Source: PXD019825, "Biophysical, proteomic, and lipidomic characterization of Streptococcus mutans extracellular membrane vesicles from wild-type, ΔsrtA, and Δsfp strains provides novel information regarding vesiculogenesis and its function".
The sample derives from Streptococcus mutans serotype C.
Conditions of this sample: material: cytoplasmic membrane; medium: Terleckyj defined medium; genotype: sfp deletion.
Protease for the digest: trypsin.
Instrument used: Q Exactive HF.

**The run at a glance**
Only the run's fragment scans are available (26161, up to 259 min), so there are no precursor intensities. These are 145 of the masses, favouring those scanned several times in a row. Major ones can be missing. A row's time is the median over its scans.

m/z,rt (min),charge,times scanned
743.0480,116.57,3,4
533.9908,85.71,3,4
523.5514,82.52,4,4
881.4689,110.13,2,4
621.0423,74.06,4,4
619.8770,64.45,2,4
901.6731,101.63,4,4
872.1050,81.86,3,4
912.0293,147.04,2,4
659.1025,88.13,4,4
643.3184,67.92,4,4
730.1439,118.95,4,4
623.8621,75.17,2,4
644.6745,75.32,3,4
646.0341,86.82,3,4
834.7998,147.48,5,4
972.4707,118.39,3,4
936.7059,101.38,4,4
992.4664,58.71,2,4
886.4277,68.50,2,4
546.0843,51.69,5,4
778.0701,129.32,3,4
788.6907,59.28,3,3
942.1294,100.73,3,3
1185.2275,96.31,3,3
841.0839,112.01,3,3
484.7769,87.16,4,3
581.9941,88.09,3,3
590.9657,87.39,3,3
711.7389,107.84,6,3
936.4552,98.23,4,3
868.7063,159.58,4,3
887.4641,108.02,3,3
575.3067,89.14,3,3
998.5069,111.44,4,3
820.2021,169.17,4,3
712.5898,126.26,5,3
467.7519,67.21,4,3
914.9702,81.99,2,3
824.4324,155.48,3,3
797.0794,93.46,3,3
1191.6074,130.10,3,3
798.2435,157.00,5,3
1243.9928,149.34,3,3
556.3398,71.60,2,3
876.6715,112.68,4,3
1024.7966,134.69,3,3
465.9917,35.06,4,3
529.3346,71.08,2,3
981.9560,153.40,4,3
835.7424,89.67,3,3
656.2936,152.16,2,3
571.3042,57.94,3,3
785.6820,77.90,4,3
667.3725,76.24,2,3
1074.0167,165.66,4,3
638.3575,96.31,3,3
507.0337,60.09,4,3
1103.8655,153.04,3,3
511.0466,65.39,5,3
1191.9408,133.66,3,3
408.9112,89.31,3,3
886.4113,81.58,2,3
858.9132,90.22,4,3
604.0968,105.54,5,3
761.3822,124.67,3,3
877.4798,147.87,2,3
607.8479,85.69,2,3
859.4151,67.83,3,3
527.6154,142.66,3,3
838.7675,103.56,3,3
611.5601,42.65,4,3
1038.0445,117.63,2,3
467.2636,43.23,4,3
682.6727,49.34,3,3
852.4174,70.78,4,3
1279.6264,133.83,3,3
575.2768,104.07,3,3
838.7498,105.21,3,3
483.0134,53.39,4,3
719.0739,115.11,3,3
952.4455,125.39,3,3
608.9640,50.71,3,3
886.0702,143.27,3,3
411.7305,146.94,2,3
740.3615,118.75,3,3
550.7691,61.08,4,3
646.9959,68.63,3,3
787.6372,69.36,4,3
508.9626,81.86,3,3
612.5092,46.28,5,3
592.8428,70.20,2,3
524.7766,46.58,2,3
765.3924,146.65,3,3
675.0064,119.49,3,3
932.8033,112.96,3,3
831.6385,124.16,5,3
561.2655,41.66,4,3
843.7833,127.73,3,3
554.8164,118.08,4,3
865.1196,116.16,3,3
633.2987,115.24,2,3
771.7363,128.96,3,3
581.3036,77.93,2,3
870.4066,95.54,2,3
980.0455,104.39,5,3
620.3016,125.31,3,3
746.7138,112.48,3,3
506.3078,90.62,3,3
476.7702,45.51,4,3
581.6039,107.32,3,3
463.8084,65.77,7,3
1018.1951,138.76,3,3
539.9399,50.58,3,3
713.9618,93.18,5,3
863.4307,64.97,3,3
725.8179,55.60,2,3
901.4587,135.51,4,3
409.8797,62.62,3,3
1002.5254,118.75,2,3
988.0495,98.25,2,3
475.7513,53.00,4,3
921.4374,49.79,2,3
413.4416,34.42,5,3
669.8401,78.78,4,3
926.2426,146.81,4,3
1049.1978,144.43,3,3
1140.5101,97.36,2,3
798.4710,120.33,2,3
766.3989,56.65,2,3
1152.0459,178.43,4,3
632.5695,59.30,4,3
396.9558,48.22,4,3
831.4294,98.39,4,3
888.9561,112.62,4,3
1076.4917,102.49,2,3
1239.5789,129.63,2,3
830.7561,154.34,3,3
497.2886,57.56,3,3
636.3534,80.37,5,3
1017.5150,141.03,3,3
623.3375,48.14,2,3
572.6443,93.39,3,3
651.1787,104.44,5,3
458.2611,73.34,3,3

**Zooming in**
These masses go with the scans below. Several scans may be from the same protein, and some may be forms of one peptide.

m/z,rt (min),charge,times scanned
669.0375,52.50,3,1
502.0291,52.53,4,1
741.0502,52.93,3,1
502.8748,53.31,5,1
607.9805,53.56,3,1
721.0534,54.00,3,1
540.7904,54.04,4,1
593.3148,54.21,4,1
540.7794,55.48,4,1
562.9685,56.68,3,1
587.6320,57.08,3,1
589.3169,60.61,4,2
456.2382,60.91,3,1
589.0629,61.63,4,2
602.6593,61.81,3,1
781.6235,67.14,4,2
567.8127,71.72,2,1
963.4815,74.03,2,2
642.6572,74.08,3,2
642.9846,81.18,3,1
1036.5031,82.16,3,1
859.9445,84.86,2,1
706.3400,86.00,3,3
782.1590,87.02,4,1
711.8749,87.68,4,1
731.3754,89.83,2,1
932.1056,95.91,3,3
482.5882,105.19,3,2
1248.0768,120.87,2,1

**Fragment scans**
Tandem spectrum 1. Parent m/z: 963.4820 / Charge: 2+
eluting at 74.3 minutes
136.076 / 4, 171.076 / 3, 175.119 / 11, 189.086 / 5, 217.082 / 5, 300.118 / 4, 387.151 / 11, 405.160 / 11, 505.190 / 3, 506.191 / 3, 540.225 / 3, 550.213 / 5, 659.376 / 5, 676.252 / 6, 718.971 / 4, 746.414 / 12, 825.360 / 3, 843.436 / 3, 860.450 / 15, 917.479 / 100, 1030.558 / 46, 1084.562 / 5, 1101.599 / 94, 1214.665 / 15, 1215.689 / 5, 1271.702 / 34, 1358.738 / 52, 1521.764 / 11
Best hit: STDTYSGIAIGNSGSNLLR
ID confidence: 99%
Labelled peaks:
136.076 / 4 imm(Y), 171.076 / 3 b2-H2O, 175.119 / 11 y1, 189.086 / 5 b2, 217.082 / 5 TD internal, 300.118 / 4 ?, 387.151 / 11 b4-H2O, 405.160 / 11 b4, 505.190 / 3 ?, 506.191 / 3 ?, 540.225 / 3 ?, 550.213 / 5 b5-H2O, 659.376 / 5 y6, 676.252 / 6 ?, 718.971 / 4 ?, 746.414 / 12 y7, 825.360 / 3 b8, 843.436 / 3 y8-NH3, 860.450 / 15 y8, 917.479 / 100 y9, 1030.558 / 46 y10, 1084.562 / 5 y11-NH3, 1101.599 / 94 y11, 1214.665 / 15 ?, 1215.689 / 5 ?, 1271.702 / 34 y13, 1358.738 / 52 y14, 1521.764 / 11 ?

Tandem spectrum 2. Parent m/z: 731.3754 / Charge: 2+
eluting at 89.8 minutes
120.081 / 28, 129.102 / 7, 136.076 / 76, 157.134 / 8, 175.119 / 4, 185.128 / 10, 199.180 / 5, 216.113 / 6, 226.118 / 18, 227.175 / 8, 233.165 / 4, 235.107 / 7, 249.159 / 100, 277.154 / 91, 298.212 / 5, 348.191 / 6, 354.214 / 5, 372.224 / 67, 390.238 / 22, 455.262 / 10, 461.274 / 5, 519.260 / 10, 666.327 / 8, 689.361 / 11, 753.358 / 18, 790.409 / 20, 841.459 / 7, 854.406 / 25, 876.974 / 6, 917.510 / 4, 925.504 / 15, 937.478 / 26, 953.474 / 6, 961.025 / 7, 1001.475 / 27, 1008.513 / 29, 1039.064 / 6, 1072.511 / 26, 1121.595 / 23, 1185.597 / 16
Best hit: YLLAFTSFM(+15.99)PQK
ID confidence: 99%
Labelled peaks:
120.081 / 28 imm(F), 129.102 / 7 y1-H2O, 136.076 / 76 imm(Y), 157.134 / 8 LA-CO internal, 175.119 / 4 ?, 185.128 / 10 LA internal, 199.180 / 5 LL-CO internal, 216.113 / 6 ?, 226.118 / 18 PQ internal, 227.175 / 8 LL internal, 233.165 / 4 ?, 235.107 / 7 SF internal, 249.159 / 100 a2, 277.154 / 91 b2, 298.212 / 5 LLA internal, 348.191 / 6 ?, 354.214 / 5 y3-H2O, 372.224 / 67 y3, 390.238 / 22 b3, 455.262 / 10 y4-CH4SO, 461.274 / 5 b4, 519.260 / 10 y4, 666.327 / 8 y5, 689.361 / 11 y6-CH4SO, 753.358 / 18 y6, 790.409 / 20 y7-CH4SO, 841.459 / 7 ?, 854.406 / 25 y7, 876.974 / 6 ?, 917.510 / 4 ?, 925.504 / 15 ?, 937.478 / 26 y8-CH4SO, 953.474 / 6 ?, 961.025 / 7 ?, 1001.475 / 27 y8, 1008.513 / 29 y9-CH4SO, 1039.064 / 6 ?, 1072.511 / 26 y9, 1121.595 / 23 y10-CH4SO, 1185.597 / 16 y10

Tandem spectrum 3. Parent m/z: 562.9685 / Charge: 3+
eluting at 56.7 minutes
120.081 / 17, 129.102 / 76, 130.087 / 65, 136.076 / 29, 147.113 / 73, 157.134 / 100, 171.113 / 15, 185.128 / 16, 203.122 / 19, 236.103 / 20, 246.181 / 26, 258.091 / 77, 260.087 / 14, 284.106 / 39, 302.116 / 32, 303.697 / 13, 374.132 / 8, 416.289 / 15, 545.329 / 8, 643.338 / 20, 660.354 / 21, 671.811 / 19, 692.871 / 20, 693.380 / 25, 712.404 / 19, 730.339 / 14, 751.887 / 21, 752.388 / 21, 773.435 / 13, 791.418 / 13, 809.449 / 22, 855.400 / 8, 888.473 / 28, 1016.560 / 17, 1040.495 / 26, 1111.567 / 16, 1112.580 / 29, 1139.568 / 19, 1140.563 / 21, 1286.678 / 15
Best hit: AINSGDIKDLN(+0.98)ELGVK
ID confidence: 99%
Labelled peaks:
120.081 / 17 ?, 129.102 / 76 y1-H2O, 130.087 / 65 y1-NH3, 136.076 / 29 ?, 147.113 / 73 y1, 157.134 / 100 a2, 171.113 / 15 ?, 185.128 / 16 b2, 203.122 / 19 ?, 236.103 / 20 ?, 246.181 / 26 y2, 258.091 / 77 ?, 260.087 / 14 SGD internal, 284.106 / 39 ?, 302.116 / 32 ?, 303.697 / 13 ?, 374.132 / 8 NSGD internal, 416.289 / 15 y4, 545.329 / 8 y5, 643.338 / 20 ?, 660.354 / 21 y6, 671.811 / 19 ?, 692.871 / 20 ?, 693.380 / 25 ?, 712.404 / 19 ?, 730.339 / 14 ?, 751.887 / 21 y14(2+), 752.388 / 21 y14(2+) 13C, 773.435 / 13 y7, 791.418 / 13 ?, 809.449 / 22 ?, 855.400 / 8 ?, 888.473 / 28 y8, 1016.560 / 17 y9, 1040.495 / 26 ?, 1111.567 / 16 ?, 1112.580 / 29 ?, 1139.568 / 19 ?, 1140.563 / 21 ?, 1286.678 / 15 ?

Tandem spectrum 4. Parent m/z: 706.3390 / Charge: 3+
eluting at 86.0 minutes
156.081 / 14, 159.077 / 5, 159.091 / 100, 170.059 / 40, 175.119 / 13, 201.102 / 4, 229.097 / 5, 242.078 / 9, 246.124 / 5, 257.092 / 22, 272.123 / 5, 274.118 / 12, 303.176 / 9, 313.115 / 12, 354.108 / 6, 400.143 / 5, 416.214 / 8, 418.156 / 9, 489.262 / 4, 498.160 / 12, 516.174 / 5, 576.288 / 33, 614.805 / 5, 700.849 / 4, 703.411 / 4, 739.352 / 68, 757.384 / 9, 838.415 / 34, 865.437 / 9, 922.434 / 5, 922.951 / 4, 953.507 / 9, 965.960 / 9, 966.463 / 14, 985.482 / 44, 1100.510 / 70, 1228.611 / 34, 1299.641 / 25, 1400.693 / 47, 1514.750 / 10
Best hit: WSDGSAITAKDFVYSWQR
ID confidence: 99%
Labelled peaks:
156.081 / 14 ?, 159.077 / 5 SA internal, 159.091 / 100 imm(W), 170.059 / 40 ?, 175.119 / 13 y1, 201.102 / 4 ?, 229.097 / 5 ?, 242.078 / 9 ?, 246.124 / 5 a2, 257.092 / 22 ?, 272.123 / 5 ?, 274.118 / 12 b2, 303.176 / 9 y2, 313.115 / 12 ?, 354.108 / 6 ?, 400.143 / 5 ?, 416.214 / 8 TAKD internal, 418.156 / 9 ?, 489.262 / 4 y3, 498.160 / 12 ?, 516.174 / 5 ?, 576.288 / 33 y4, 614.805 / 5 y9(2+), 700.849 / 4 y11(2+), 703.411 / 4 ?, 739.352 / 68 y5, 757.384 / 9 y12(2+), 838.415 / 34 y6, 865.437 / 9 ?, 922.434 / 5 ?, 922.951 / 4 ?, 953.507 / 9 ?, 965.960 / 9 y17(2+), 966.463 / 14 y17(2+) 13C, 985.482 / 44 y7, 1100.510 / 70 y8, 1228.611 / 34 y9, 1299.641 / 25 y10, 1400.693 / 47 y11, 1514.750 / 10 ?

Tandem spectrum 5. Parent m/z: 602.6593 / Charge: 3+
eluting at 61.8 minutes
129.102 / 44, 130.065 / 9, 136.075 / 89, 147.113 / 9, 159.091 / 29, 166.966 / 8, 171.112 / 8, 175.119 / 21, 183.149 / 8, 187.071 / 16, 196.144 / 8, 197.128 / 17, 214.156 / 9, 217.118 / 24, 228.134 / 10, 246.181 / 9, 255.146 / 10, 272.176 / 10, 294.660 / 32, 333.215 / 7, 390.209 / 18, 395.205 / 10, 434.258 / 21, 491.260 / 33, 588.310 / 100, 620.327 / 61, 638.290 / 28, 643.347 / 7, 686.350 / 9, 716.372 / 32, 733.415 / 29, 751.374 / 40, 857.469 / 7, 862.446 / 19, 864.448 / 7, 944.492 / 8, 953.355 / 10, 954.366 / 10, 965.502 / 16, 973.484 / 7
Best hit: QLFKEGLQEIGETSVK
ID confidence: 90%
Labelled peaks:
129.102 / 44 y1-H2O, 130.065 / 9 ?, 136.075 / 89 ?, 147.113 / 9 y1, 159.091 / 29 ?, 166.966 / 8 ?, 171.112 / 8 ?, 175.119 / 21 ?, 183.149 / 8 ?, 187.071 / 16 ?, 196.144 / 8 ?, 197.128 / 17 ?, 214.156 / 9 a2, 217.118 / 24 ?, 228.134 / 10 ?, 246.181 / 9 y2, 255.146 / 10 ?, 272.176 / 10 ?, 294.660 / 32 ?, 333.215 / 7 y3, 390.209 / 18 ?, 395.205 / 10 ?, 434.258 / 21 y4, 491.260 / 33 ?, 588.310 / 100 ?, 620.327 / 61 y6, 638.290 / 28 ?, 643.347 / 7 ?, 686.350 / 9 b6-NH3, 716.372 / 32 y7-NH3, 733.415 / 29 y7, 751.374 / 40 ?, 857.469 / 7 ?, 862.446 / 19 y8, 864.448 / 7 ?, 944.492 / 8 ?, 953.355 / 10 ?, 954.366 / 10 ?, 965.502 / 16 ?, 973.484 / 7 y9-NH3

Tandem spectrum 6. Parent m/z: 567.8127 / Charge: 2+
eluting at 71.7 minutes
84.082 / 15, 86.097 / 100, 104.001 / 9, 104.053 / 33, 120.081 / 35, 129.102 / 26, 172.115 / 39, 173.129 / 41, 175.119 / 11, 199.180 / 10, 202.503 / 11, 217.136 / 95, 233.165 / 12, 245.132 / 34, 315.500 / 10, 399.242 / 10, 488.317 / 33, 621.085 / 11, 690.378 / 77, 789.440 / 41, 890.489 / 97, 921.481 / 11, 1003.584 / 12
Best hit: MLTVSDISLR
ID confidence: 99%
Labelled peaks:
84.082 / 15 ?, 86.097 / 100 imm(L/I), 104.001 / 9 ?, 104.053 / 33 imm(M), 120.081 / 35 ?, 129.102 / 26 ?, 172.115 / 39 ?, 173.129 / 41 ?, 175.119 / 11 y1, 199.180 / 10 ?, 202.503 / 11 ?, 217.136 / 95 a2, 233.165 / 12 ?, 245.132 / 34 b2, 315.500 / 10 ?, 399.242 / 10 ?, 488.317 / 33 y4, 621.085 / 11 ?, 690.378 / 77 y6, 789.440 / 41 y7, 890.489 / 97 y8, 921.481 / 11 ?, 1003.584 / 12 y9

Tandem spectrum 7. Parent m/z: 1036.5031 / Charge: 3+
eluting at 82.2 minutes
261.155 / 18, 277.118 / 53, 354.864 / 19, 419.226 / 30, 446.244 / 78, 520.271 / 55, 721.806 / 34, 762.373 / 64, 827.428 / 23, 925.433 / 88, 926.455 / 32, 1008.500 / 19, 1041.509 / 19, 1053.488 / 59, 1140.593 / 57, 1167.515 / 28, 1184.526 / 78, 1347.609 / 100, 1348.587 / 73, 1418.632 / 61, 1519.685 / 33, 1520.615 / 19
Best hit: ANKGNKDVVDVFEATTAYMQYNQTGTNK
ID confidence: 90%
Labelled peaks:
261.155 / 18 y2, 277.118 / 53 FE internal, 354.864 / 19 ?, 419.226 / 30 y4, 446.244 / 78 ?, 520.271 / 55 y5, 721.806 / 34 ?, 762.373 / 64 y7, 827.428 / 23 b8, 925.433 / 88 y8, 926.455 / 32 ?, 1008.500 / 19 ?, 1041.509 / 19 ?, 1053.488 / 59 y9, 1140.593 / 57 b11, 1167.515 / 28 y10-NH3, 1184.526 / 78 y10, 1347.609 / 100 y11, 1348.587 / 73 ?, 1418.632 / 61 y12, 1519.685 / 33 y13, 1520.615 / 19 ?

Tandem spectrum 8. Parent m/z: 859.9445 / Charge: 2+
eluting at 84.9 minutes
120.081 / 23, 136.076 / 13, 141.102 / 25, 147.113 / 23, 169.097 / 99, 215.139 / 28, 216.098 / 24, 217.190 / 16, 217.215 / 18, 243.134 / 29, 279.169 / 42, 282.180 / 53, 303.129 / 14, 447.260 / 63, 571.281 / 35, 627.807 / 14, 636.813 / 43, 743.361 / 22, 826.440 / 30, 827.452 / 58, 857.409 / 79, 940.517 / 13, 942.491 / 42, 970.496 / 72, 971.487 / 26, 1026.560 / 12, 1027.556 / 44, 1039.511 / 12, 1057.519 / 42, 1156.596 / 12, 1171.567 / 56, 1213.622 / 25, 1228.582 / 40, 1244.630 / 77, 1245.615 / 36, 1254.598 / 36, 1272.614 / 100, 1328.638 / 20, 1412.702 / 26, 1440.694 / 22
Best hit: RGELDTANISNTPALF
ID confidence: 99%
Labelled peaks:
120.081 / 23 imm(F), 136.076 / 13 ?, 141.102 / 25 PA-CO internal, 147.113 / 23 ?, 169.097 / 99 PA internal, 215.139 / 28 EL-CO internal, 216.098 / 24 NT internal, 217.190 / 16 ?, 217.215 / 18 ?, 243.134 / 29 EL internal, 279.169 / 42 y2, 282.180 / 53 PAL internal, 303.129 / 14 SNT internal, 447.260 / 63 y4, 571.281 / 35 b5, 627.807 / 14 b12-H2O(2+), 636.813 / 43 b12(2+), 743.361 / 22 b7, 826.440 / 30 ?, 827.452 / 58 ?, 857.409 / 79 b8, 940.517 / 13 ?, 942.491 / 42 ?, 970.496 / 72 b9, 971.487 / 26 ?, 1026.560 / 12 ?, 1027.556 / 44 ?, 1039.511 / 12 b10-H2O, 1057.519 / 42 b10, 1156.596 / 12 ?, 1171.567 / 56 b11, 1213.622 / 25 ?, 1228.582 / 40 ?, 1244.630 / 77 ?, 1245.615 / 36 y12-H2O, 1254.598 / 36 b12-H2O, 1272.614 / 100 b12, 1328.638 / 20 ?, 1412.702 / 26 a14, 1440.694 / 22 b14

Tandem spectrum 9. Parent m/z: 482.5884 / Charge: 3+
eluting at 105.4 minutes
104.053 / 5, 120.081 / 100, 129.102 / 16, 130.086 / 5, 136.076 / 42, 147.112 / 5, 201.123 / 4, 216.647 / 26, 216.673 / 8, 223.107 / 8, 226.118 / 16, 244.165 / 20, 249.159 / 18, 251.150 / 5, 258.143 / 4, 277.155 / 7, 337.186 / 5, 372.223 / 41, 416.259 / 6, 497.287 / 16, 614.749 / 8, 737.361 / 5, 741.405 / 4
Against scan 2, this peptide measures about 15.99 Da lighter. Recurring here: that scan's b2 and y3. Shifted by that mass: scan 2's y6 to 737.361.
Best hit: YLLAFTSFMPQK
ID confidence: 90%
Labelled peaks:
104.053 / 5 imm(M), 120.081 / 100 imm(F), 129.102 / 16 y1-H2O, 130.086 / 5 y1-NH3, 136.076 / 42 imm(Y), 147.112 / 5 y1, 201.123 / 4 ?, 216.647 / 26 ?, 216.673 / 8 ?, 223.107 / 8 ?, 226.118 / 16 PQ internal, 244.165 / 20 ?, 249.159 / 18 a2, 251.150 / 5 ?, 258.143 / 4 y2-NH3, 277.155 / 7 b2, 337.186 / 5 ?, 372.223 / 41 y3, 416.259 / 6 ?, 497.287 / 16 ?, 614.749 / 8 ?, 737.361 / 5 y6, 741.405 / 4 ?

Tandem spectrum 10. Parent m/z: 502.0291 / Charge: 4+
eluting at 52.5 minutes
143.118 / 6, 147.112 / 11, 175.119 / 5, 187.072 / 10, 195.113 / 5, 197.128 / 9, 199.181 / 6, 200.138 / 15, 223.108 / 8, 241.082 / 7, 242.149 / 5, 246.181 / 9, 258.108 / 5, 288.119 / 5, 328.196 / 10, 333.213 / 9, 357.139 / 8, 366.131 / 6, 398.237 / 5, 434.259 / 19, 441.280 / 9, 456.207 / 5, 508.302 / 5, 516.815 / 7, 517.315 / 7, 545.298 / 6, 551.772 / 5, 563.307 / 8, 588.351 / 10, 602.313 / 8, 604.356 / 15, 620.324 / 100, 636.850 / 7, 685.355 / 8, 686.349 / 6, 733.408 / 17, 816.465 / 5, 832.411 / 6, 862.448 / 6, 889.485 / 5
Compared with scan 5, this peptide measures about 199.13 Da heavier. Recurring here: scan 5's y1, y2, y3, y4, y6, y7 and y8.
Best hit: AKQLFKEGLQEIGETSVK
ID confidence: 99%
Labelled peaks:
143.118 / 6 ?, 147.112 / 11 y1, 175.119 / 5 ?, 187.072 / 10 EG internal, 195.113 / 5 ?, 197.128 / 9 ?, 199.181 / 6 ?, 200.138 / 15 b2, 223.108 / 8 ?, 241.082 / 7 ?, 242.149 / 5 QL internal, 246.181 / 9 y2, 258.108 / 5 QE internal, 288.119 / 5 GET internal, 328.196 / 10 b3, 333.213 / 9 y3, 357.139 / 8 ?, 366.131 / 6 ?, 398.237 / 5 ?, 434.259 / 19 y4, 441.280 / 9 b4, 456.207 / 5 ?, 508.302 / 5 b9(2+), 516.815 / 7 ?, 517.315 / 7 KQLF internal, 545.298 / 6 y5-H2O, 551.772 / 5 ?, 563.307 / 8 y5, 588.351 / 10 b5, 602.313 / 8 y6-H2O, 604.356 / 15 ?, 620.324 / 100 y6, 636.850 / 7 b11(2+), 685.355 / 8 ?, 686.349 / 6 ?, 733.408 / 17 y7, 816.465 / 5 ?, 832.411 / 6 ?, 862.448 / 6 y8, 889.485 / 5 ?

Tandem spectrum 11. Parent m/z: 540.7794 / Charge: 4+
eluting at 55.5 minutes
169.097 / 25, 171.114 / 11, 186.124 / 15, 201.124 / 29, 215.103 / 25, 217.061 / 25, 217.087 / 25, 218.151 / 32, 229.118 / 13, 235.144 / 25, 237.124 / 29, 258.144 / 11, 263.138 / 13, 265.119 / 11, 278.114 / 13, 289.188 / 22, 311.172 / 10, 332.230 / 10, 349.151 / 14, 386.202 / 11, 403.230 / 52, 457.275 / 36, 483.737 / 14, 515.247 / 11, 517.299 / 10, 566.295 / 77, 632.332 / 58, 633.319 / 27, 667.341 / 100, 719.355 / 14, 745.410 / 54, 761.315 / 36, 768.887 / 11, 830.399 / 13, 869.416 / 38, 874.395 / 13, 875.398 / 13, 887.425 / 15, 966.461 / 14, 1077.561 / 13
Best hit: VDGKDLSKYVAPGYTYNAAK
ID confidence: 90%
Labelled peaks:
169.097 / 25 AP internal, 171.114 / 11 VA internal, 186.124 / 15 GK internal, 201.124 / 29 y2-NH3, 215.103 / 25 b2, 217.061 / 25 ?, 217.087 / 25 ?, 218.151 / 32 y2, 229.118 / 13 DL internal, 235.144 / 25 YV-CO internal, 237.124 / 29 YT-CO internal, 258.144 / 11 ?, 263.138 / 13 YV internal, 265.119 / 11 YT internal, 278.114 / 13 YN internal, 289.188 / 22 y3, 311.172 / 10 ?, 332.230 / 10 ?, 349.151 / 14 YNA internal, 386.202 / 11 y4-NH3, 403.230 / 52 y4, 457.275 / 36 ?, 483.737 / 14 y9-H2O(2+), 515.247 / 11 b5, 517.299 / 10 ?, 566.295 / 77 y5, 632.332 / 58 ?, 633.319 / 27 ?, 667.341 / 100 y6, 719.355 / 14 ?, 745.410 / 54 ?, 761.315 / 36 ?, 768.887 / 11 ?, 830.399 / 13 y7, 869.416 / 38 y8-H2O, 874.395 / 13 ?, 875.398 / 13 ?, 887.425 / 15 y8, 966.461 / 14 y9-H2O, 1077.561 / 13 ?

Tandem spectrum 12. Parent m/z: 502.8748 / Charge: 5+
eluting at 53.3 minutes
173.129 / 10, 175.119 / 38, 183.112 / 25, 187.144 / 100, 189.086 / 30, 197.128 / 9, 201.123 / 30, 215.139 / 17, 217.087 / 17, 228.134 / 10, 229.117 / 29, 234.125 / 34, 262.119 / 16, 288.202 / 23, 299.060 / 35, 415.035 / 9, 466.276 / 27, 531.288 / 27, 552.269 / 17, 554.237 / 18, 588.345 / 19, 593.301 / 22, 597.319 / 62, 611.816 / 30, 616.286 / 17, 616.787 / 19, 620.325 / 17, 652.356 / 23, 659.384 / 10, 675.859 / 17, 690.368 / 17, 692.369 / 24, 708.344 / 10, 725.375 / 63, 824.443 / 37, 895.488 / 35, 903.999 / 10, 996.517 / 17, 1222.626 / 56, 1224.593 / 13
Best hit: IDTINFQTVKKPETAVQMYKR
ID confidence: 99%
Labelled peaks:
173.129 / 10 ?, 175.119 / 38 y1, 183.112 / 25 ?, 187.144 / 100 TI-CO internal, 189.086 / 30 ?, 197.128 / 9 TI-H2O internal, 201.123 / 30 a2, 215.139 / 17 TI internal, 217.087 / 17 ?, 228.134 / 10 IN internal, 229.117 / 29 b2, 234.125 / 34 NF-CO internal, 262.119 / 16 NF internal, 288.202 / 23 ?, 299.060 / 35 ?, 415.035 / 9 ?, 466.276 / 27 y3, 531.288 / 27 ?, 552.269 / 17 ?, 554.237 / 18 ?, 588.345 / 19 ?, 593.301 / 22 ?, 597.319 / 62 y4, 611.816 / 30 y10(2+), 616.286 / 17 ?, 616.787 / 19 ?, 620.325 / 17 ?, 652.356 / 23 ?, 659.384 / 10 ?, 675.859 / 17 y11(2+), 690.368 / 17 ?, 692.369 / 24 ?, 708.344 / 10 y5-NH3, 725.375 / 63 y5, 824.443 / 37 y6, 895.488 / 35 y7, 903.999 / 10 y15(2+), 996.517 / 17 y8, 1222.626 / 56 y10, 1224.593 / 13 ?

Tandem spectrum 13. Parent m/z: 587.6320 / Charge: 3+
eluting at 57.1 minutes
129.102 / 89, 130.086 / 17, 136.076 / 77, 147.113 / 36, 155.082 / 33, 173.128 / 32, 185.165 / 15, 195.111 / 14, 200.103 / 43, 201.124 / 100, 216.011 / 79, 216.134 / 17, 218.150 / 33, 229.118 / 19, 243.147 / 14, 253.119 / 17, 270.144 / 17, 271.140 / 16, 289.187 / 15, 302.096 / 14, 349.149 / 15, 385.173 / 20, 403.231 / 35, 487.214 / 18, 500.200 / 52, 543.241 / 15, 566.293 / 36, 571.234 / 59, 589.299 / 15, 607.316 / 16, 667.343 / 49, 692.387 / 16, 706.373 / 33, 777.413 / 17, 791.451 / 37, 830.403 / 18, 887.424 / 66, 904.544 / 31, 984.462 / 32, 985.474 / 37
Compared with scan 11, the neutral mass is about 399.21 Da lighter. Recurring here: scan 11's y2, y3, y4, y5, y6, y7 and y8.
Best hit: DLSKYVAPGYTYNAAK
ID confidence: 99%
Labelled peaks:
129.102 / 89 y1-H2O, 130.086 / 17 y1-NH3, 136.076 / 77 imm(Y), 147.113 / 36 y1, 155.082 / 33 PG internal, 173.128 / 32 ?, 185.165 / 15 ?, 195.111 / 14 ?, 200.103 / 43 ?, 201.124 / 100 a2, 216.011 / 79 ?, 216.134 / 17 SK internal, 218.150 / 33 y2, 229.118 / 19 b2, 243.147 / 14 ?, 253.119 / 17 ?, 270.144 / 17 ?, 271.140 / 16 ?, 289.187 / 15 y3, 302.096 / 14 ?, 349.149 / 15 YNA internal, 385.173 / 20 ?, 403.231 / 35 y4, 487.214 / 18 ?, 500.200 / 52 ?, 543.241 / 15 ?, 566.293 / 36 y5, 571.234 / 59 ?, 589.299 / 15 b5-H2O, 607.316 / 16 b5, 667.343 / 49 y6, 692.387 / 16 ?, 706.373 / 33 b6, 777.413 / 17 b7, 791.451 / 37 ?, 830.403 / 18 y7, 887.424 / 66 y8, 904.544 / 31 ?, 984.462 / 32 ?, 985.474 / 37 ?

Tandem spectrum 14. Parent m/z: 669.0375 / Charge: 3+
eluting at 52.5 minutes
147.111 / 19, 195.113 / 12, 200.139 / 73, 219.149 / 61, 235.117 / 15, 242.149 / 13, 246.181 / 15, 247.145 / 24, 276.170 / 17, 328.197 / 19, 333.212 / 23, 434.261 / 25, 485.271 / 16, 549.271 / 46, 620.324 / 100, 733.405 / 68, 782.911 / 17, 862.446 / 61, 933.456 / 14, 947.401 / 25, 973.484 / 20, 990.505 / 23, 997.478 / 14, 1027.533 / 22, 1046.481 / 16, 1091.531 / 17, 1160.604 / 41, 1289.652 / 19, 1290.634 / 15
The same neutral mass as scan 10, in a different charge state and at about the same time. Recurring here: scan 10's b3, y1, y2, y3, y4, y6, y7 and y8.
Best hit: AKQLFKEGLQEIGETSVK
ID confidence: 99%
Labelled peaks:
147.111 / 19 y1, 195.113 / 12 ?, 200.139 / 73 b2, 219.149 / 61 ?, 235.117 / 15 ?, 242.149 / 13 QL internal, 246.181 / 15 y2, 247.145 / 24 ?, 276.170 / 17 FK internal, 328.197 / 19 b3, 333.212 / 23 y3, 434.261 / 25 y4, 485.271 / 16 ?, 549.271 / 46 ?, 620.324 / 100 y6, 733.405 / 68 y7, 782.911 / 17 y14(2+), 862.446 / 61 y8, 933.456 / 14 ?, 947.401 / 25 ?, 973.484 / 20 y9-NH3, 990.505 / 23 y9, 997.478 / 14 ?, 1027.533 / 22 ?, 1046.481 / 16 ?, 1091.531 / 17 ?, 1160.604 / 41 y11, 1289.652 / 19 y12, 1290.634 / 15 ?

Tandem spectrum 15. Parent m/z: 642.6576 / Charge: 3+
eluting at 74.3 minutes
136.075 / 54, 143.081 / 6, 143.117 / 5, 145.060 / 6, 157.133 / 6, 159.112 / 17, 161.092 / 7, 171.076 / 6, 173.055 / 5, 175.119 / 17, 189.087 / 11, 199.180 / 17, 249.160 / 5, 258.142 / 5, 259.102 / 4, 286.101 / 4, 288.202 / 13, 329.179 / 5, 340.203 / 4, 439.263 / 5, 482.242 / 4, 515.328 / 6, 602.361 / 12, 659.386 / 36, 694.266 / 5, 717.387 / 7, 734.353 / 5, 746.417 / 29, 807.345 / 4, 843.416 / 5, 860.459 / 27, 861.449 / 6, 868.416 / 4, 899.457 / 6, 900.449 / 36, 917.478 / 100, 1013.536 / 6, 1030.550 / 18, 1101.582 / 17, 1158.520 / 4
The same neutral mass as scan 1, at another charge and at about the same time. The peaks in common include that scan's b2, y1, y6, y7, y8, y9 and y10.
Best hit: STDTYSGIAIGNSGSNLLR
ID confidence: 99%
Labelled peaks:
136.075 / 54 imm(Y), 143.081 / 6 ?, 143.117 / 5 ?, 145.060 / 6 SG internal, 157.133 / 6 ?, 159.112 / 17 ?, 161.092 / 7 a2, 171.076 / 6 b2-H2O, 173.055 / 5 ?, 175.119 / 17 y1, 189.087 / 11 b2, 199.180 / 17 ?, 249.160 / 5 ?, 258.142 / 5 SGI internal, 259.102 / 4 GNS internal, 286.101 / 4 b3-H2O, 288.202 / 13 y2, 329.179 / 5 SGIA internal, 340.203 / 4 ?, 439.263 / 5 ?, 482.242 / 4 ?, 515.328 / 6 y4, 602.361 / 12 y5, 659.386 / 36 y6, 694.266 / 5 b7-H2O, 717.387 / 7 ?, 734.353 / 5 ?, 746.417 / 29 y7, 807.345 / 4 b8-H2O, 843.416 / 5 ?, 860.459 / 27 y8, 861.449 / 6 ?, 868.416 / 4 ?, 899.457 / 6 y9-H2O, 900.449 / 36 y9-NH3, 917.478 / 100 y9, 1013.536 / 6 y10-NH3, 1030.550 / 18 y10, 1101.582 / 17 ?, 1158.520 / 4 ?

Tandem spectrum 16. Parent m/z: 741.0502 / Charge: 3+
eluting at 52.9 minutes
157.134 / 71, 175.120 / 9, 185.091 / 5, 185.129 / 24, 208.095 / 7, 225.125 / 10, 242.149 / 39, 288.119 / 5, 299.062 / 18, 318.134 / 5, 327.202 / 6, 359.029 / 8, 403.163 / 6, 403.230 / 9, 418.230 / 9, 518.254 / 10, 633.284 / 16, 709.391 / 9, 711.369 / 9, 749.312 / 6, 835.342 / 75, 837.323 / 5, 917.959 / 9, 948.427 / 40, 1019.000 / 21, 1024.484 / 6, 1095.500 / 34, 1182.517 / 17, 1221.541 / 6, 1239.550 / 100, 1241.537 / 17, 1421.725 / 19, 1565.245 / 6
Best hit: AITTDALNPTKAAEDYKAAEK
ID confidence: 90%
Labelled peaks:
157.134 / 71 a2, 175.120 / 9 ?, 185.091 / 5 ?, 185.129 / 24 b2, 208.095 / 7 ?, 225.125 / 10 ?, 242.149 / 39 ?, 288.119 / 5 TDA internal, 299.062 / 18 ?, 318.134 / 5 ?, 327.202 / 6 PTK internal, 359.029 / 8 ?, 403.163 / 6 ?, 403.230 / 9 ?, 418.230 / 9 y4, 518.254 / 10 ?, 633.284 / 16 ?, 709.391 / 9 y6, 711.369 / 9 y13(2+), 749.312 / 6 ?, 835.342 / 75 ?, 837.323 / 5 ?, 917.959 / 9 y17(2+), 948.427 / 40 ?, 1019.000 / 21 y19(2+), 1024.484 / 6 y9, 1095.500 / 34 ?, 1182.517 / 17 ?, 1221.541 / 6 ?, 1239.550 / 100 ?, 1241.537 / 17 ?, 1421.725 / 19 y13, 1565.245 / 6 ?

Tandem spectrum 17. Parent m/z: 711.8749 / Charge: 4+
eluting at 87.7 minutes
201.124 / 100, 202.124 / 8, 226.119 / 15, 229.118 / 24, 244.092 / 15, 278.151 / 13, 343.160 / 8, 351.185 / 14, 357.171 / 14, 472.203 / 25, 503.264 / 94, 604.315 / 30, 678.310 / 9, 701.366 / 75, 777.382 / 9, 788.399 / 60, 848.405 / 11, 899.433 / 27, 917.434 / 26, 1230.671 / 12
Best hit: DLNELGVKADGNKVIFTLESPTPQMK
ID confidence: 90%
Labelled peaks:
201.124 / 100 a2, 202.124 / 8 ?, 226.119 / 15 PQ internal, 229.118 / 24 b2, 244.092 / 15 NE internal, 278.151 / 13 y2, 343.160 / 8 b3, 351.185 / 14 y6(2+), 357.171 / 14 ?, 472.203 / 25 b4, 503.264 / 94 y4, 604.315 / 30 y5, 678.310 / 9 ?, 701.366 / 75 y6, 777.382 / 9 ?, 788.399 / 60 y7, 848.405 / 11 ?, 899.433 / 27 y8-H2O, 917.434 / 26 y8, 1230.671 / 12 ?

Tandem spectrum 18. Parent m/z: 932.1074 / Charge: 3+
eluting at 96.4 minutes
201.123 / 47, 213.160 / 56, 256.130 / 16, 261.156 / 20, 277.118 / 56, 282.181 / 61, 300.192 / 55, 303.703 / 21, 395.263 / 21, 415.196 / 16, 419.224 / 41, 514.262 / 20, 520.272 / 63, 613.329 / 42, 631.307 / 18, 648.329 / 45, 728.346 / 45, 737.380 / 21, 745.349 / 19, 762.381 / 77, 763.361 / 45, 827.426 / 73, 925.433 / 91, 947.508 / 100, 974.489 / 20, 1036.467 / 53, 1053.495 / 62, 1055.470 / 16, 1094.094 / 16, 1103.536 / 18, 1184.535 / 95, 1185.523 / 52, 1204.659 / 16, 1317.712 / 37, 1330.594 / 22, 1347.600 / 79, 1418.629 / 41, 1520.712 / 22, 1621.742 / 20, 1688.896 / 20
Compared with scan 7, the neutral mass is about 313.19 Da lighter. Shared peaks include that scan's y4, y5, y7, y8, y9, y10, y11 and y12.
Best hit: GNKDVVDVFEATTAYMQYNQTGTNK
ID confidence: 99%
Labelled peaks:
201.123 / 47 ?, 213.160 / 56 ?, 256.130 / 16 ?, 261.156 / 20 y2, 277.118 / 56 FE internal, 282.181 / 61 ?, 300.192 / 55 ?, 303.703 / 21 ?, 395.263 / 21 ?, 415.196 / 16 b4, 419.224 / 41 y4, 514.262 / 20 b5, 520.272 / 63 y5, 613.329 / 42 b6, 631.307 / 18 y6-NH3, 648.329 / 45 y6, 728.346 / 45 ?, 737.380 / 21 ?, 745.349 / 19 y7-NH3, 762.381 / 77 y7, 763.361 / 45 ?, 827.426 / 73 b8, 925.433 / 91 y8, 947.508 / 100 ?, 974.489 / 20 b9, 1036.467 / 53 y9-NH3, 1053.495 / 62 y9, 1055.470 / 16 ?, 1094.094 / 16 ?, 1103.536 / 18 b10, 1184.535 / 95 y10, 1185.523 / 52 ?, 1204.659 / 16 ?, 1317.712 / 37 ?, 1330.594 / 22 ?, 1347.600 / 79 y11, 1418.629 / 41 y12, 1520.712 / 22 ?, 1621.742 / 20 ?, 1688.896 / 20 ?

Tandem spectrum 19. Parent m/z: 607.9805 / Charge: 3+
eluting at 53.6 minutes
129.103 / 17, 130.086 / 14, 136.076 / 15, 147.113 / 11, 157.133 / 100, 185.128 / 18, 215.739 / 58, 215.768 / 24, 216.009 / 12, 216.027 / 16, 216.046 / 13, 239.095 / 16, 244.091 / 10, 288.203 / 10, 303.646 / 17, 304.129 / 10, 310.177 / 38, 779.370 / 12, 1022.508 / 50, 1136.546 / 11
Compared with scan 16, the neutral mass is about 399.21 Da lighter. Shared peaks include scan 16's b2. Shifted by that mass: scan 16's y6 to 310.177 (y2 here), y13 to 1022.508 (y9 here).
Best hit: AITTDALNPTKAAEDYK
ID confidence: 90%
Labelled peaks:
129.103 / 17 y1-H2O, 130.086 / 14 y1-NH3, 136.076 / 15 imm(Y), 147.113 / 11 y1, 157.133 / 100 a2, 185.128 / 18 b2, 215.739 / 58 ?, 215.768 / 24 ?, 216.009 / 12 ?, 216.027 / 16 ?, 216.046 / 13 ?, 239.095 / 16 ?, 244.091 / 10 ?, 288.203 / 10 ?, 303.646 / 17 ?, 304.129 / 10 ?, 310.177 / 38 y2, 779.370 / 12 ?, 1022.508 / 50 y9, 1136.546 / 11 y10

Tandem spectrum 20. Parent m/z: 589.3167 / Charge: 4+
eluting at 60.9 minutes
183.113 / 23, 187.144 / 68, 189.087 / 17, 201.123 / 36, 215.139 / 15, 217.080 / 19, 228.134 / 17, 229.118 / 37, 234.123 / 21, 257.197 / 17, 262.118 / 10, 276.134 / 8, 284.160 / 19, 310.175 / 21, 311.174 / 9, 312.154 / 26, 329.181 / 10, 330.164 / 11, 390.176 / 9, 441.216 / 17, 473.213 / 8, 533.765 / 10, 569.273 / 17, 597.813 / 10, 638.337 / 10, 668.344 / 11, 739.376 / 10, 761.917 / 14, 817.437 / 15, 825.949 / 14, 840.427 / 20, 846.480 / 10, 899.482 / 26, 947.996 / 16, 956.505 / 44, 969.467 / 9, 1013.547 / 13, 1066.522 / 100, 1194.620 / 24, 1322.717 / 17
Relative to scan 12, the neutral mass is about 156.10 Da lighter. The peaks in common include that scan's b2. Shifted by that mass: scan 12's y3 to 310.175 (y2 here), y4 to 441.216 (y3 here), y5 to 569.273 (y4 here), y6 to 668.344 (y5 here), y7 to 739.376 (y6 here).
Best hit: IDTINFQTVKKPETAVQMYK
ID confidence: 99%
Labelled peaks:
183.113 / 23 ?, 187.144 / 68 TI-CO internal, 189.087 / 17 DT-CO internal, 201.123 / 36 a2, 215.139 / 15 TI internal, 217.080 / 19 DT internal, 228.134 / 17 IN internal, 229.118 / 37 b2, 234.123 / 21 NF-CO internal, 257.197 / 17 KK internal, 262.118 / 10 NF internal, 276.134 / 8 FQ internal, 284.160 / 19 ?, 310.175 / 21 y2, 311.174 / 9 TIN-H2O internal, 312.154 / 26 b3-H2O, 329.181 / 10 TIN internal, 330.164 / 11 b3, 390.176 / 9 NFQ internal, 441.216 / 17 y3, 473.213 / 8 ?, 533.765 / 10 y9(2+), 569.273 / 17 y4, 597.813 / 10 y10(2+), 638.337 / 10 ?, 668.344 / 11 y5, 739.376 / 10 y6, 761.917 / 14 y13(2+), 817.437 / 15 y14-NH3(2+), 825.949 / 14 y14(2+), 840.427 / 20 y7, 846.480 / 10 ?, 899.482 / 26 y15(2+), 947.996 / 16 y16-NH3(2+), 956.505 / 44 y16(2+), 969.467 / 9 y8, 1013.547 / 13 ?, 1066.522 / 100 y9, 1194.620 / 24 y10, 1322.717 / 17 y11

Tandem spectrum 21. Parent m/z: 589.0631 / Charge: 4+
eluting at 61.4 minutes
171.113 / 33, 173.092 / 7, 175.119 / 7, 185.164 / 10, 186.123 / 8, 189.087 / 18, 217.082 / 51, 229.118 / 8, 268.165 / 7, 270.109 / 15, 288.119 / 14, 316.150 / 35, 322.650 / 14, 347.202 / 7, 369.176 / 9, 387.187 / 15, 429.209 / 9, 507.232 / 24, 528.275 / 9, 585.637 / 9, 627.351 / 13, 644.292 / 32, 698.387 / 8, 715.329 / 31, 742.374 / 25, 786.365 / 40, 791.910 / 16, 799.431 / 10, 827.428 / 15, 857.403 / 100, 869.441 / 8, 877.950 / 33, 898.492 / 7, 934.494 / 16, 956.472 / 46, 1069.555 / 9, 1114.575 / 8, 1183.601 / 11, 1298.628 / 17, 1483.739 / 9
Best hit: VASEVITAVGKDNLVAAAHC(+57.02)ATR
ID confidence: 99%
Labelled peaks:
171.113 / 33 b2, 173.092 / 7 TA internal, 175.119 / 7 y1, 185.164 / 10 ?, 186.123 / 8 GK internal, 189.087 / 18 SE-CO internal, 217.082 / 51 SE internal, 229.118 / 8 EV internal, 268.165 / 7 ?, 270.109 / 15 ASE-H2O internal, 288.119 / 14 ASE internal, 316.150 / 35 SEV internal, 322.650 / 14 y5(2+), 347.202 / 7 y3, 369.176 / 9 b4-H2O, 387.187 / 15 b4, 429.209 / 9 y8(2+), 507.232 / 24 y4, 528.275 / 9 y15(3+), 585.637 / 9 y17(3+), 627.351 / 13 ?, 644.292 / 32 y5, 698.387 / 8 ?, 715.329 / 31 y6, 742.374 / 25 y14(2+), 786.365 / 40 y7, 791.910 / 16 y15(2+), 799.431 / 10 ?, 827.428 / 15 y16(2+), 857.403 / 100 y8, 869.441 / 8 y17-NH3(2+), 877.950 / 33 y17(2+), 898.492 / 7 ?, 934.494 / 16 y18(2+), 956.472 / 46 y9, 1069.555 / 9 y10, 1114.575 / 8 ?, 1183.601 / 11 y11, 1298.628 / 17 y12, 1483.739 / 9 y14

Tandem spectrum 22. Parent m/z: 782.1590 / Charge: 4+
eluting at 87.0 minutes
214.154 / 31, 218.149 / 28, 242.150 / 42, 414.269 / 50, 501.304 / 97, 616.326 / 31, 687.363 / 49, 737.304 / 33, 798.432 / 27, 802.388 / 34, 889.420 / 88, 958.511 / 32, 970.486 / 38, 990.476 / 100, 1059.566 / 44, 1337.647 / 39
Best hit: QLFKEGLQEIGETSVKFTVTSDADSPVAK with an M+1 precursor
ID confidence: 90%
Labelled peaks:
214.154 / 31 a2, 218.149 / 28 y2, 242.150 / 42 b2, 414.269 / 50 y4, 501.304 / 97 y5, 616.326 / 31 y6, 687.363 / 49 y7, 737.304 / 33 ?, 798.432 / 27 ?, 802.388 / 34 y8, 889.420 / 88 y9, 958.511 / 32 ?, 970.486 / 38 ?, 990.476 / 100 y10, 1059.566 / 44 b19-NH3(2+), 1337.647 / 39 y13

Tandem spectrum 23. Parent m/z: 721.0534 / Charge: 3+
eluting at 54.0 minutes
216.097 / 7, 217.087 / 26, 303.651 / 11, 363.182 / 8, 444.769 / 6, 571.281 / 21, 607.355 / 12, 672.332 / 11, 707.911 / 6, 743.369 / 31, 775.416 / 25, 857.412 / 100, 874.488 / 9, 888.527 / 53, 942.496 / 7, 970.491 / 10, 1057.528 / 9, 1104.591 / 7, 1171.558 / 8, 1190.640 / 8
Best hit: RGELDTANISNTPALFKANK with an M+1 precursor
ID confidence: 90%
Labelled peaks:
216.097 / 7 NT internal, 217.087 / 26 ?, 303.651 / 11 ?, 363.182 / 8 b7-H2O(2+), 444.769 / 6 y8(2+), 571.281 / 21 b5, 607.355 / 12 y5, 672.332 / 11 b6, 707.911 / 6 ?, 743.369 / 31 b7, 775.416 / 25 ?, 857.412 / 100 b8, 874.488 / 9 ?, 888.527 / 53 y8, 942.496 / 7 a9, 970.491 / 10 b9, 1057.528 / 9 b10, 1104.591 / 7 ?, 1171.558 / 8 b11, 1190.640 / 8 y11

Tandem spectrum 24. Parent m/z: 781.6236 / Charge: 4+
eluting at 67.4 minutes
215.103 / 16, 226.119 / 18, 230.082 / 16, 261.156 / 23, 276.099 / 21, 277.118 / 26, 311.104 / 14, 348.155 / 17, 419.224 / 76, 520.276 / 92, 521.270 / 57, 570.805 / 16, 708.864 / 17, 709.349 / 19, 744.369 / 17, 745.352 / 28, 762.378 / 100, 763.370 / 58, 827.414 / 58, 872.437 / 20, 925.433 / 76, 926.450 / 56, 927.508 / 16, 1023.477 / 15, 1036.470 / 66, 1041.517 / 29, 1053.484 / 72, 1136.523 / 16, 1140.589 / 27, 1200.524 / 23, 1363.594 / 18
Relative to scan 7, this peptide measures about 15.98 Da heavier. Shared peaks include that scan's b11, y2, y4, y5, y7, y8 and y9. Moved by the same mass: scan 7's y10 to 1200.524, y11 to 1363.594.
Best hit: ANKGNKDVVDVFEATTAYM(+15.99)QYNQTGTNK
ID confidence: 90%
Labelled peaks:
215.103 / 16 DV internal, 226.119 / 18 ?, 230.082 / 16 ?, 261.156 / 23 y2, 276.099 / 21 M(+15.99)Q internal, 277.118 / 26 FE internal, 311.104 / 14 YM(+15.99) internal, 348.155 / 17 FEA internal, 419.224 / 76 y4, 520.276 / 92 y5, 521.270 / 57 b10(2+), 570.805 / 16 b11(2+), 708.864 / 17 b13(2+), 709.349 / 19 ?, 744.369 / 17 b14(2+), 745.352 / 28 y7-NH3, 762.378 / 100 y7, 763.370 / 58 ?, 827.414 / 58 ?, 872.437 / 20 b17-NH3(2+), 925.433 / 76 y8, 926.450 / 56 ?, 927.508 / 16 ?, 1023.477 / 15 ?, 1036.470 / 66 y9-NH3, 1041.517 / 29 b10, 1053.484 / 72 y9, 1136.523 / 16 y10-CH4SO, 1140.589 / 27 b11, 1200.524 / 23 y10, 1363.594 / 18 y11

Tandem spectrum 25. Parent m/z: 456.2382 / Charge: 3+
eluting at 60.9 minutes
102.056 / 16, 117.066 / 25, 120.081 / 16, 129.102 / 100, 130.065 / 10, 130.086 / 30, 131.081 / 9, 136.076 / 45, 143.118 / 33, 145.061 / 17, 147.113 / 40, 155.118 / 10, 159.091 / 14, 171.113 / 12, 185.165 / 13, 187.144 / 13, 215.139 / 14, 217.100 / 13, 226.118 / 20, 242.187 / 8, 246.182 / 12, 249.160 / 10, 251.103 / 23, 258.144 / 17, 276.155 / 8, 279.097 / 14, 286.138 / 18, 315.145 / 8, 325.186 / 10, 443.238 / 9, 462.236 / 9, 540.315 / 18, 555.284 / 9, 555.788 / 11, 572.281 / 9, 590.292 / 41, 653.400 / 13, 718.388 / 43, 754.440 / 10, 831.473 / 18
Best hit: SGLDYIKGAWEK
ID confidence: 99%
Labelled peaks:
102.056 / 16 imm(E), 117.066 / 25 a2, 120.081 / 16 ?, 129.102 / 100 y1-H2O, 130.065 / 10 ?, 130.086 / 30 y1-NH3, 131.081 / 9 ?, 136.076 / 45 imm(Y), 143.118 / 33 GL-CO internal, 145.061 / 17 b2, 147.113 / 40 y1, 155.118 / 10 ?, 159.091 / 14 imm(W), 171.113 / 12 GL internal, 185.165 / 13 ?, 187.144 / 13 ?, 215.139 / 14 ?, 217.100 / 13 ?, 226.118 / 20 ?, 242.187 / 8 IK internal, 246.182 / 12 ?, 249.160 / 10 ?, 251.103 / 23 DY-CO internal, 258.144 / 17 b3, 276.155 / 8 y2, 279.097 / 14 DY internal, 286.138 / 18 GLD internal, 315.145 / 8 GAW internal, 325.186 / 10 ?, 443.238 / 9 KGAW internal, 462.236 / 9 y3, 540.315 / 18 ?, 555.284 / 9 y9(2+), 555.788 / 11 y9(2+) 13C, 572.281 / 9 y5-H2O, 590.292 / 41 y5, 653.400 / 13 ?, 718.388 / 43 y6, 754.440 / 10 ?, 831.473 / 18 y7

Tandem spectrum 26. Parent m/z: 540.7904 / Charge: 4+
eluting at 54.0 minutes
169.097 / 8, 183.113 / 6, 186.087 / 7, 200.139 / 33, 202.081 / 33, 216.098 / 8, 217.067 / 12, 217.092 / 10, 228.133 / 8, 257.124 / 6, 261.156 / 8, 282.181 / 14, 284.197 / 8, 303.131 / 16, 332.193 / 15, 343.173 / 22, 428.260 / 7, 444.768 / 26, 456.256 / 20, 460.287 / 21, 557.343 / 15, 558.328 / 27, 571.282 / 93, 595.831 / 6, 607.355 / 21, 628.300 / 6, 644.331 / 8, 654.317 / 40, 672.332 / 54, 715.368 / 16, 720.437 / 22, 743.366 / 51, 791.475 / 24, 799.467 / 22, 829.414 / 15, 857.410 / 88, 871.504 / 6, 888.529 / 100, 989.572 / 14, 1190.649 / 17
Relative to scan 8, this peptide measures about 441.26 Da heavier. The peaks in common include that scan's b5, b7 and b8. Shifted by that mass: that scan's y2 to 720.437 (y6 here), y4 to 888.529 (y8 here).
Best hit: RGELDTANISNTPALFKANK
ID confidence: 99%
Labelled peaks:
169.097 / 8 PA internal, 183.113 / 6 ?, 186.087 / 7 AN internal, 200.139 / 33 KA internal, 202.081 / 33 SN internal, 216.098 / 8 NT internal, 217.067 / 12 ?, 217.092 / 10 ?, 228.133 / 8 NI internal, 257.124 / 6 ?, 261.156 / 8 y2, 282.181 / 14 PAL internal, 284.197 / 8 ?, 303.131 / 16 SNT internal, 332.193 / 15 y3, 343.173 / 22 b3, 428.260 / 7 a4, 444.768 / 26 y8(2+), 456.256 / 20 b4, 460.287 / 21 y4, 557.343 / 15 PALFK internal, 558.328 / 27 ?, 571.282 / 93 b5, 595.831 / 6 y11(2+), 607.355 / 21 y5, 628.300 / 6 b12-NH3(2+), 644.331 / 8 a6, 654.317 / 40 b6-H2O, 672.332 / 54 b6, 715.368 / 16 a7, 720.437 / 22 y6, 743.366 / 51 b7, 791.475 / 24 y7, 799.467 / 22 ?, 829.414 / 15 a8, 857.410 / 88 b8, 871.504 / 6 y8-NH3, 888.529 / 100 y8, 989.572 / 14 y9, 1190.649 / 17 y11

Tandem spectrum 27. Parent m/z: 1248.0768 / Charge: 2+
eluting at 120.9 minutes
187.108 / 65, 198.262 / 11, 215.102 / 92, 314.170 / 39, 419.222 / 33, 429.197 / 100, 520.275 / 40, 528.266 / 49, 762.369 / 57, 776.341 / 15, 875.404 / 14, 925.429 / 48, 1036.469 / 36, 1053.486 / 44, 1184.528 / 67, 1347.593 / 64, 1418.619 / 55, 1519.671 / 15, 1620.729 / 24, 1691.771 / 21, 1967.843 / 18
Against scan 18, this peptide measures about 299.16 Da lighter. The peaks in common include that scan's y4, y5, y7, y8, y9, y10, y11 and y12. Moved by the same mass: scan 18's b5 to 215.102 (b2 here), b6 to 314.170 (b3 here), b8 to 528.266 (b5 here).
Best hit: DVVDVFEATTAYMQYNQTGTNK
ID confidence: 99%
Labelled peaks:
187.108 / 65 a2, 198.262 / 11 ?, 215.102 / 92 b2, 314.170 / 39 b3, 419.222 / 33 y4, 429.197 / 100 b4, 520.275 / 40 y5, 528.266 / 49 b5, 762.369 / 57 y7, 776.341 / 15 ?, 875.404 / 14 b8, 925.429 / 48 y8, 1036.469 / 36 y9-NH3, 1053.486 / 44 y9, 1184.528 / 67 y10, 1347.593 / 64 y11, 1418.619 / 55 y12, 1519.671 / 15 y13, 1620.729 / 24 y14, 1691.771 / 21 y15, 1967.843 / 18 y17

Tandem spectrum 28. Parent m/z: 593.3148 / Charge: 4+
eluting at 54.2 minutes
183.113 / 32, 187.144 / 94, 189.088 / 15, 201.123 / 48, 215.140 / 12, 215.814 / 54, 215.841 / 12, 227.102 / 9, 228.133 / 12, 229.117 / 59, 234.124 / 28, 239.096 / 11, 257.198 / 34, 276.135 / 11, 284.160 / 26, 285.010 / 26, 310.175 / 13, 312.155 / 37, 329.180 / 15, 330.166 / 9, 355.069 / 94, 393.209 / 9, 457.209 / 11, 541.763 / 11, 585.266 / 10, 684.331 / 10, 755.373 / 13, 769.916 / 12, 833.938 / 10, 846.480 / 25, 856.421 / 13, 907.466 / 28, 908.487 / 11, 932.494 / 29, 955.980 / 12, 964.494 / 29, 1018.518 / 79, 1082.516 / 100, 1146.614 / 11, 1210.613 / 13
Compared with scan 20, the neutral mass is about 15.99 Da heavier. Recurring here: that scan's b2, b3 and y2. Moved by the same mass: scan 20's y3 to 457.209, y4 to 585.266, y5 to 684.331, y6 to 755.373, y7 to 856.421.
Best hit: IDTINFQTVKKPETAVQM(+15.99)YK
ID confidence: 99%
Labelled peaks:
183.113 / 32 ?, 187.144 / 94 TI-CO internal, 189.088 / 15 ?, 201.123 / 48 a2, 215.140 / 12 TI internal, 215.814 / 54 ?, 215.841 / 12 ?, 227.102 / 9 PE internal, 228.133 / 12 IN internal, 229.117 / 59 b2, 234.124 / 28 ?, 239.096 / 11 ?, 257.198 / 34 KK internal, 276.135 / 11 FQ internal, 284.160 / 26 ?, 285.010 / 26 ?, 310.175 / 13 y2, 312.155 / 37 b3-H2O, 329.180 / 15 TIN internal, 330.166 / 9 b3, 355.069 / 94 ?, 393.209 / 9 y3-CH4SO, 457.209 / 11 y3, 541.763 / 11 y9(2+), 585.266 / 10 y4, 684.331 / 10 y5, 755.373 / 13 y6, 769.916 / 12 y13(2+), 833.938 / 10 y14(2+), 846.480 / 25 ?, 856.421 / 13 y7, 907.466 / 28 y15(2+), 908.487 / 11 ?, 932.494 / 29 y16-CH4SO(2+), 955.980 / 12 y16-NH3(2+), 964.494 / 29 y16(2+), 1018.518 / 79 y9-CH4SO, 1082.516 / 100 y9, 1146.614 / 11 y10-CH4SO, 1210.613 / 13 y10

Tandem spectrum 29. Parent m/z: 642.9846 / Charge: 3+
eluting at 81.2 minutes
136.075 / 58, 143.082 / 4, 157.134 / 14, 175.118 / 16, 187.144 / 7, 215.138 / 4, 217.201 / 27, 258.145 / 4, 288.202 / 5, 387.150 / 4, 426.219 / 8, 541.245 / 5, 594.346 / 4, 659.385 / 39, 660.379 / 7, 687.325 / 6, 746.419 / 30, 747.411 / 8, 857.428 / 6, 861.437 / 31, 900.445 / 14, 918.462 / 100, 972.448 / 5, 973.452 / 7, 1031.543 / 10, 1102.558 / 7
Relative to scan 15, the neutral mass is about 0.98 Da heavier. Shared peaks include scan 15's y1, y2, y6 and y7. Shifted by that mass: scan 15's y8 to 861.437, y9 to 918.462, y10 to 1031.543.
Best hit: STDTYSGIAIGN(+0.98)SGSNLLR
ID confidence: 90%
Labelled peaks:
136.075 / 58 imm(Y), 143.082 / 4 ?, 157.134 / 14 ?, 175.118 / 16 y1, 187.144 / 7 ?, 215.138 / 4 ?, 217.201 / 27 ?, 258.145 / 4 SGI internal, 288.202 / 5 y2, 387.150 / 4 b4-H2O, 426.219 / 8 ?, 541.245 / 5 ?, 594.346 / 4 ?, 659.385 / 39 y6, 660.379 / 7 ?, 687.325 / 6 ?, 746.419 / 30 y7, 747.411 / 8 ?, 857.428 / 6 ?, 861.437 / 31 y8, 900.445 / 14 y9-H2O, 918.462 / 100 y9, 972.448 / 5 ?, 973.452 / 7 ?, 1031.543 / 10 y10, 1102.558 / 7 ?

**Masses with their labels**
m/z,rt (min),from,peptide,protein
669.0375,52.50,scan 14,AKQLFKEGLQEIGETSVK,oppA
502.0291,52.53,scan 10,AKQLFKEGLQEIGETSVK,oppA
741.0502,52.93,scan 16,AITTDALNPTKAAEDYKAAEK,oppA
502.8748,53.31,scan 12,IDTINFQTVKKPETAVQMYKR,oppA
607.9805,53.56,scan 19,AITTDALNPTKAAEDYK,oppA
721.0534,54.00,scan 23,RGELDTANISNTPALFKANK with an M+1 precursor,oppA
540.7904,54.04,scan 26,RGELDTANISNTPALFKANK,oppA
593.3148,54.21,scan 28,IDTINFQTVKKPETAVQM(+15.99)YK,oppA
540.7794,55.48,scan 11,VDGKDLSKYVAPGYTYNAAK,oppA
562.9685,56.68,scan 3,AINSGDIKDLN(+0.98)ELGVK,oppA
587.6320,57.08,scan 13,DLSKYVAPGYTYNAAK,oppA
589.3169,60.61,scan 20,IDTINFQTVKKPETAVQMYK,oppA
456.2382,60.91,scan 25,SGLDYIKGAWEK,oppA
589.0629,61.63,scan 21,VASEVITAVGKDNLVAAAHC(+57.02)ATR,scrA
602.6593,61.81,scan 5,QLFKEGLQEIGETSVK,oppA
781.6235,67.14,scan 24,ANKGNKDVVDVFEATTAYM(+15.99)QYNQTGTNK,oppA
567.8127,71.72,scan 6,MLTVSDISLR,ATP-binding cassette domain-containing protein (A0AAX1K2G8)
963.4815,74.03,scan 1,STDTYSGIAIGNSGSNLLR,oppA
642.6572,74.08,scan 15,STDTYSGIAIGNSGSNLLR,oppA
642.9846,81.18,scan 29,STDTYSGIAIGN(+0.98)SGSNLLR,oppA
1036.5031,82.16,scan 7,ANKGNKDVVDVFEATTAYMQYNQTGTNK,oppA
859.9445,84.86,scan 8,RGELDTANISNTPALF,oppA
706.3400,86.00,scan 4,WSDGSAITAKDFVYSWQR,oppA
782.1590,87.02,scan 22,QLFKEGLQEIGETSVKFTVTSDADSPVAK with an M+1 precursor,oppA
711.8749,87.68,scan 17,DLNELGVKADGNKVIFTLESPTPQMK,oppA
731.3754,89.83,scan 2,YLLAFTSFM(+15.99)PQK,oppA
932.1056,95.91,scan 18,GNKDVVDVFEATTAYMQYNQTGTNK,oppA
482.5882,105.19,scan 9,YLLAFTSFMPQK,oppA
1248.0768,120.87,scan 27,DVVDVFEATTAYMQYNQTGTNK,oppA

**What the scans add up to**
- Scans 1, 2, 3, 4, 5, 7, 8, 9, 10, 11, 12, 13, 14, 15, 16, 17, 18, 19, 20, 22, 23, 24, 25, 26, 27, 28 and 29: 20 peptides of Oligopeptide ABC transporter, substrate-binding protein OppA (oppA, Q8DW25). These scans cover residues 56-74, 108-125, 149-194, 246-310, 353-415 and 485-505 of its 549 residues.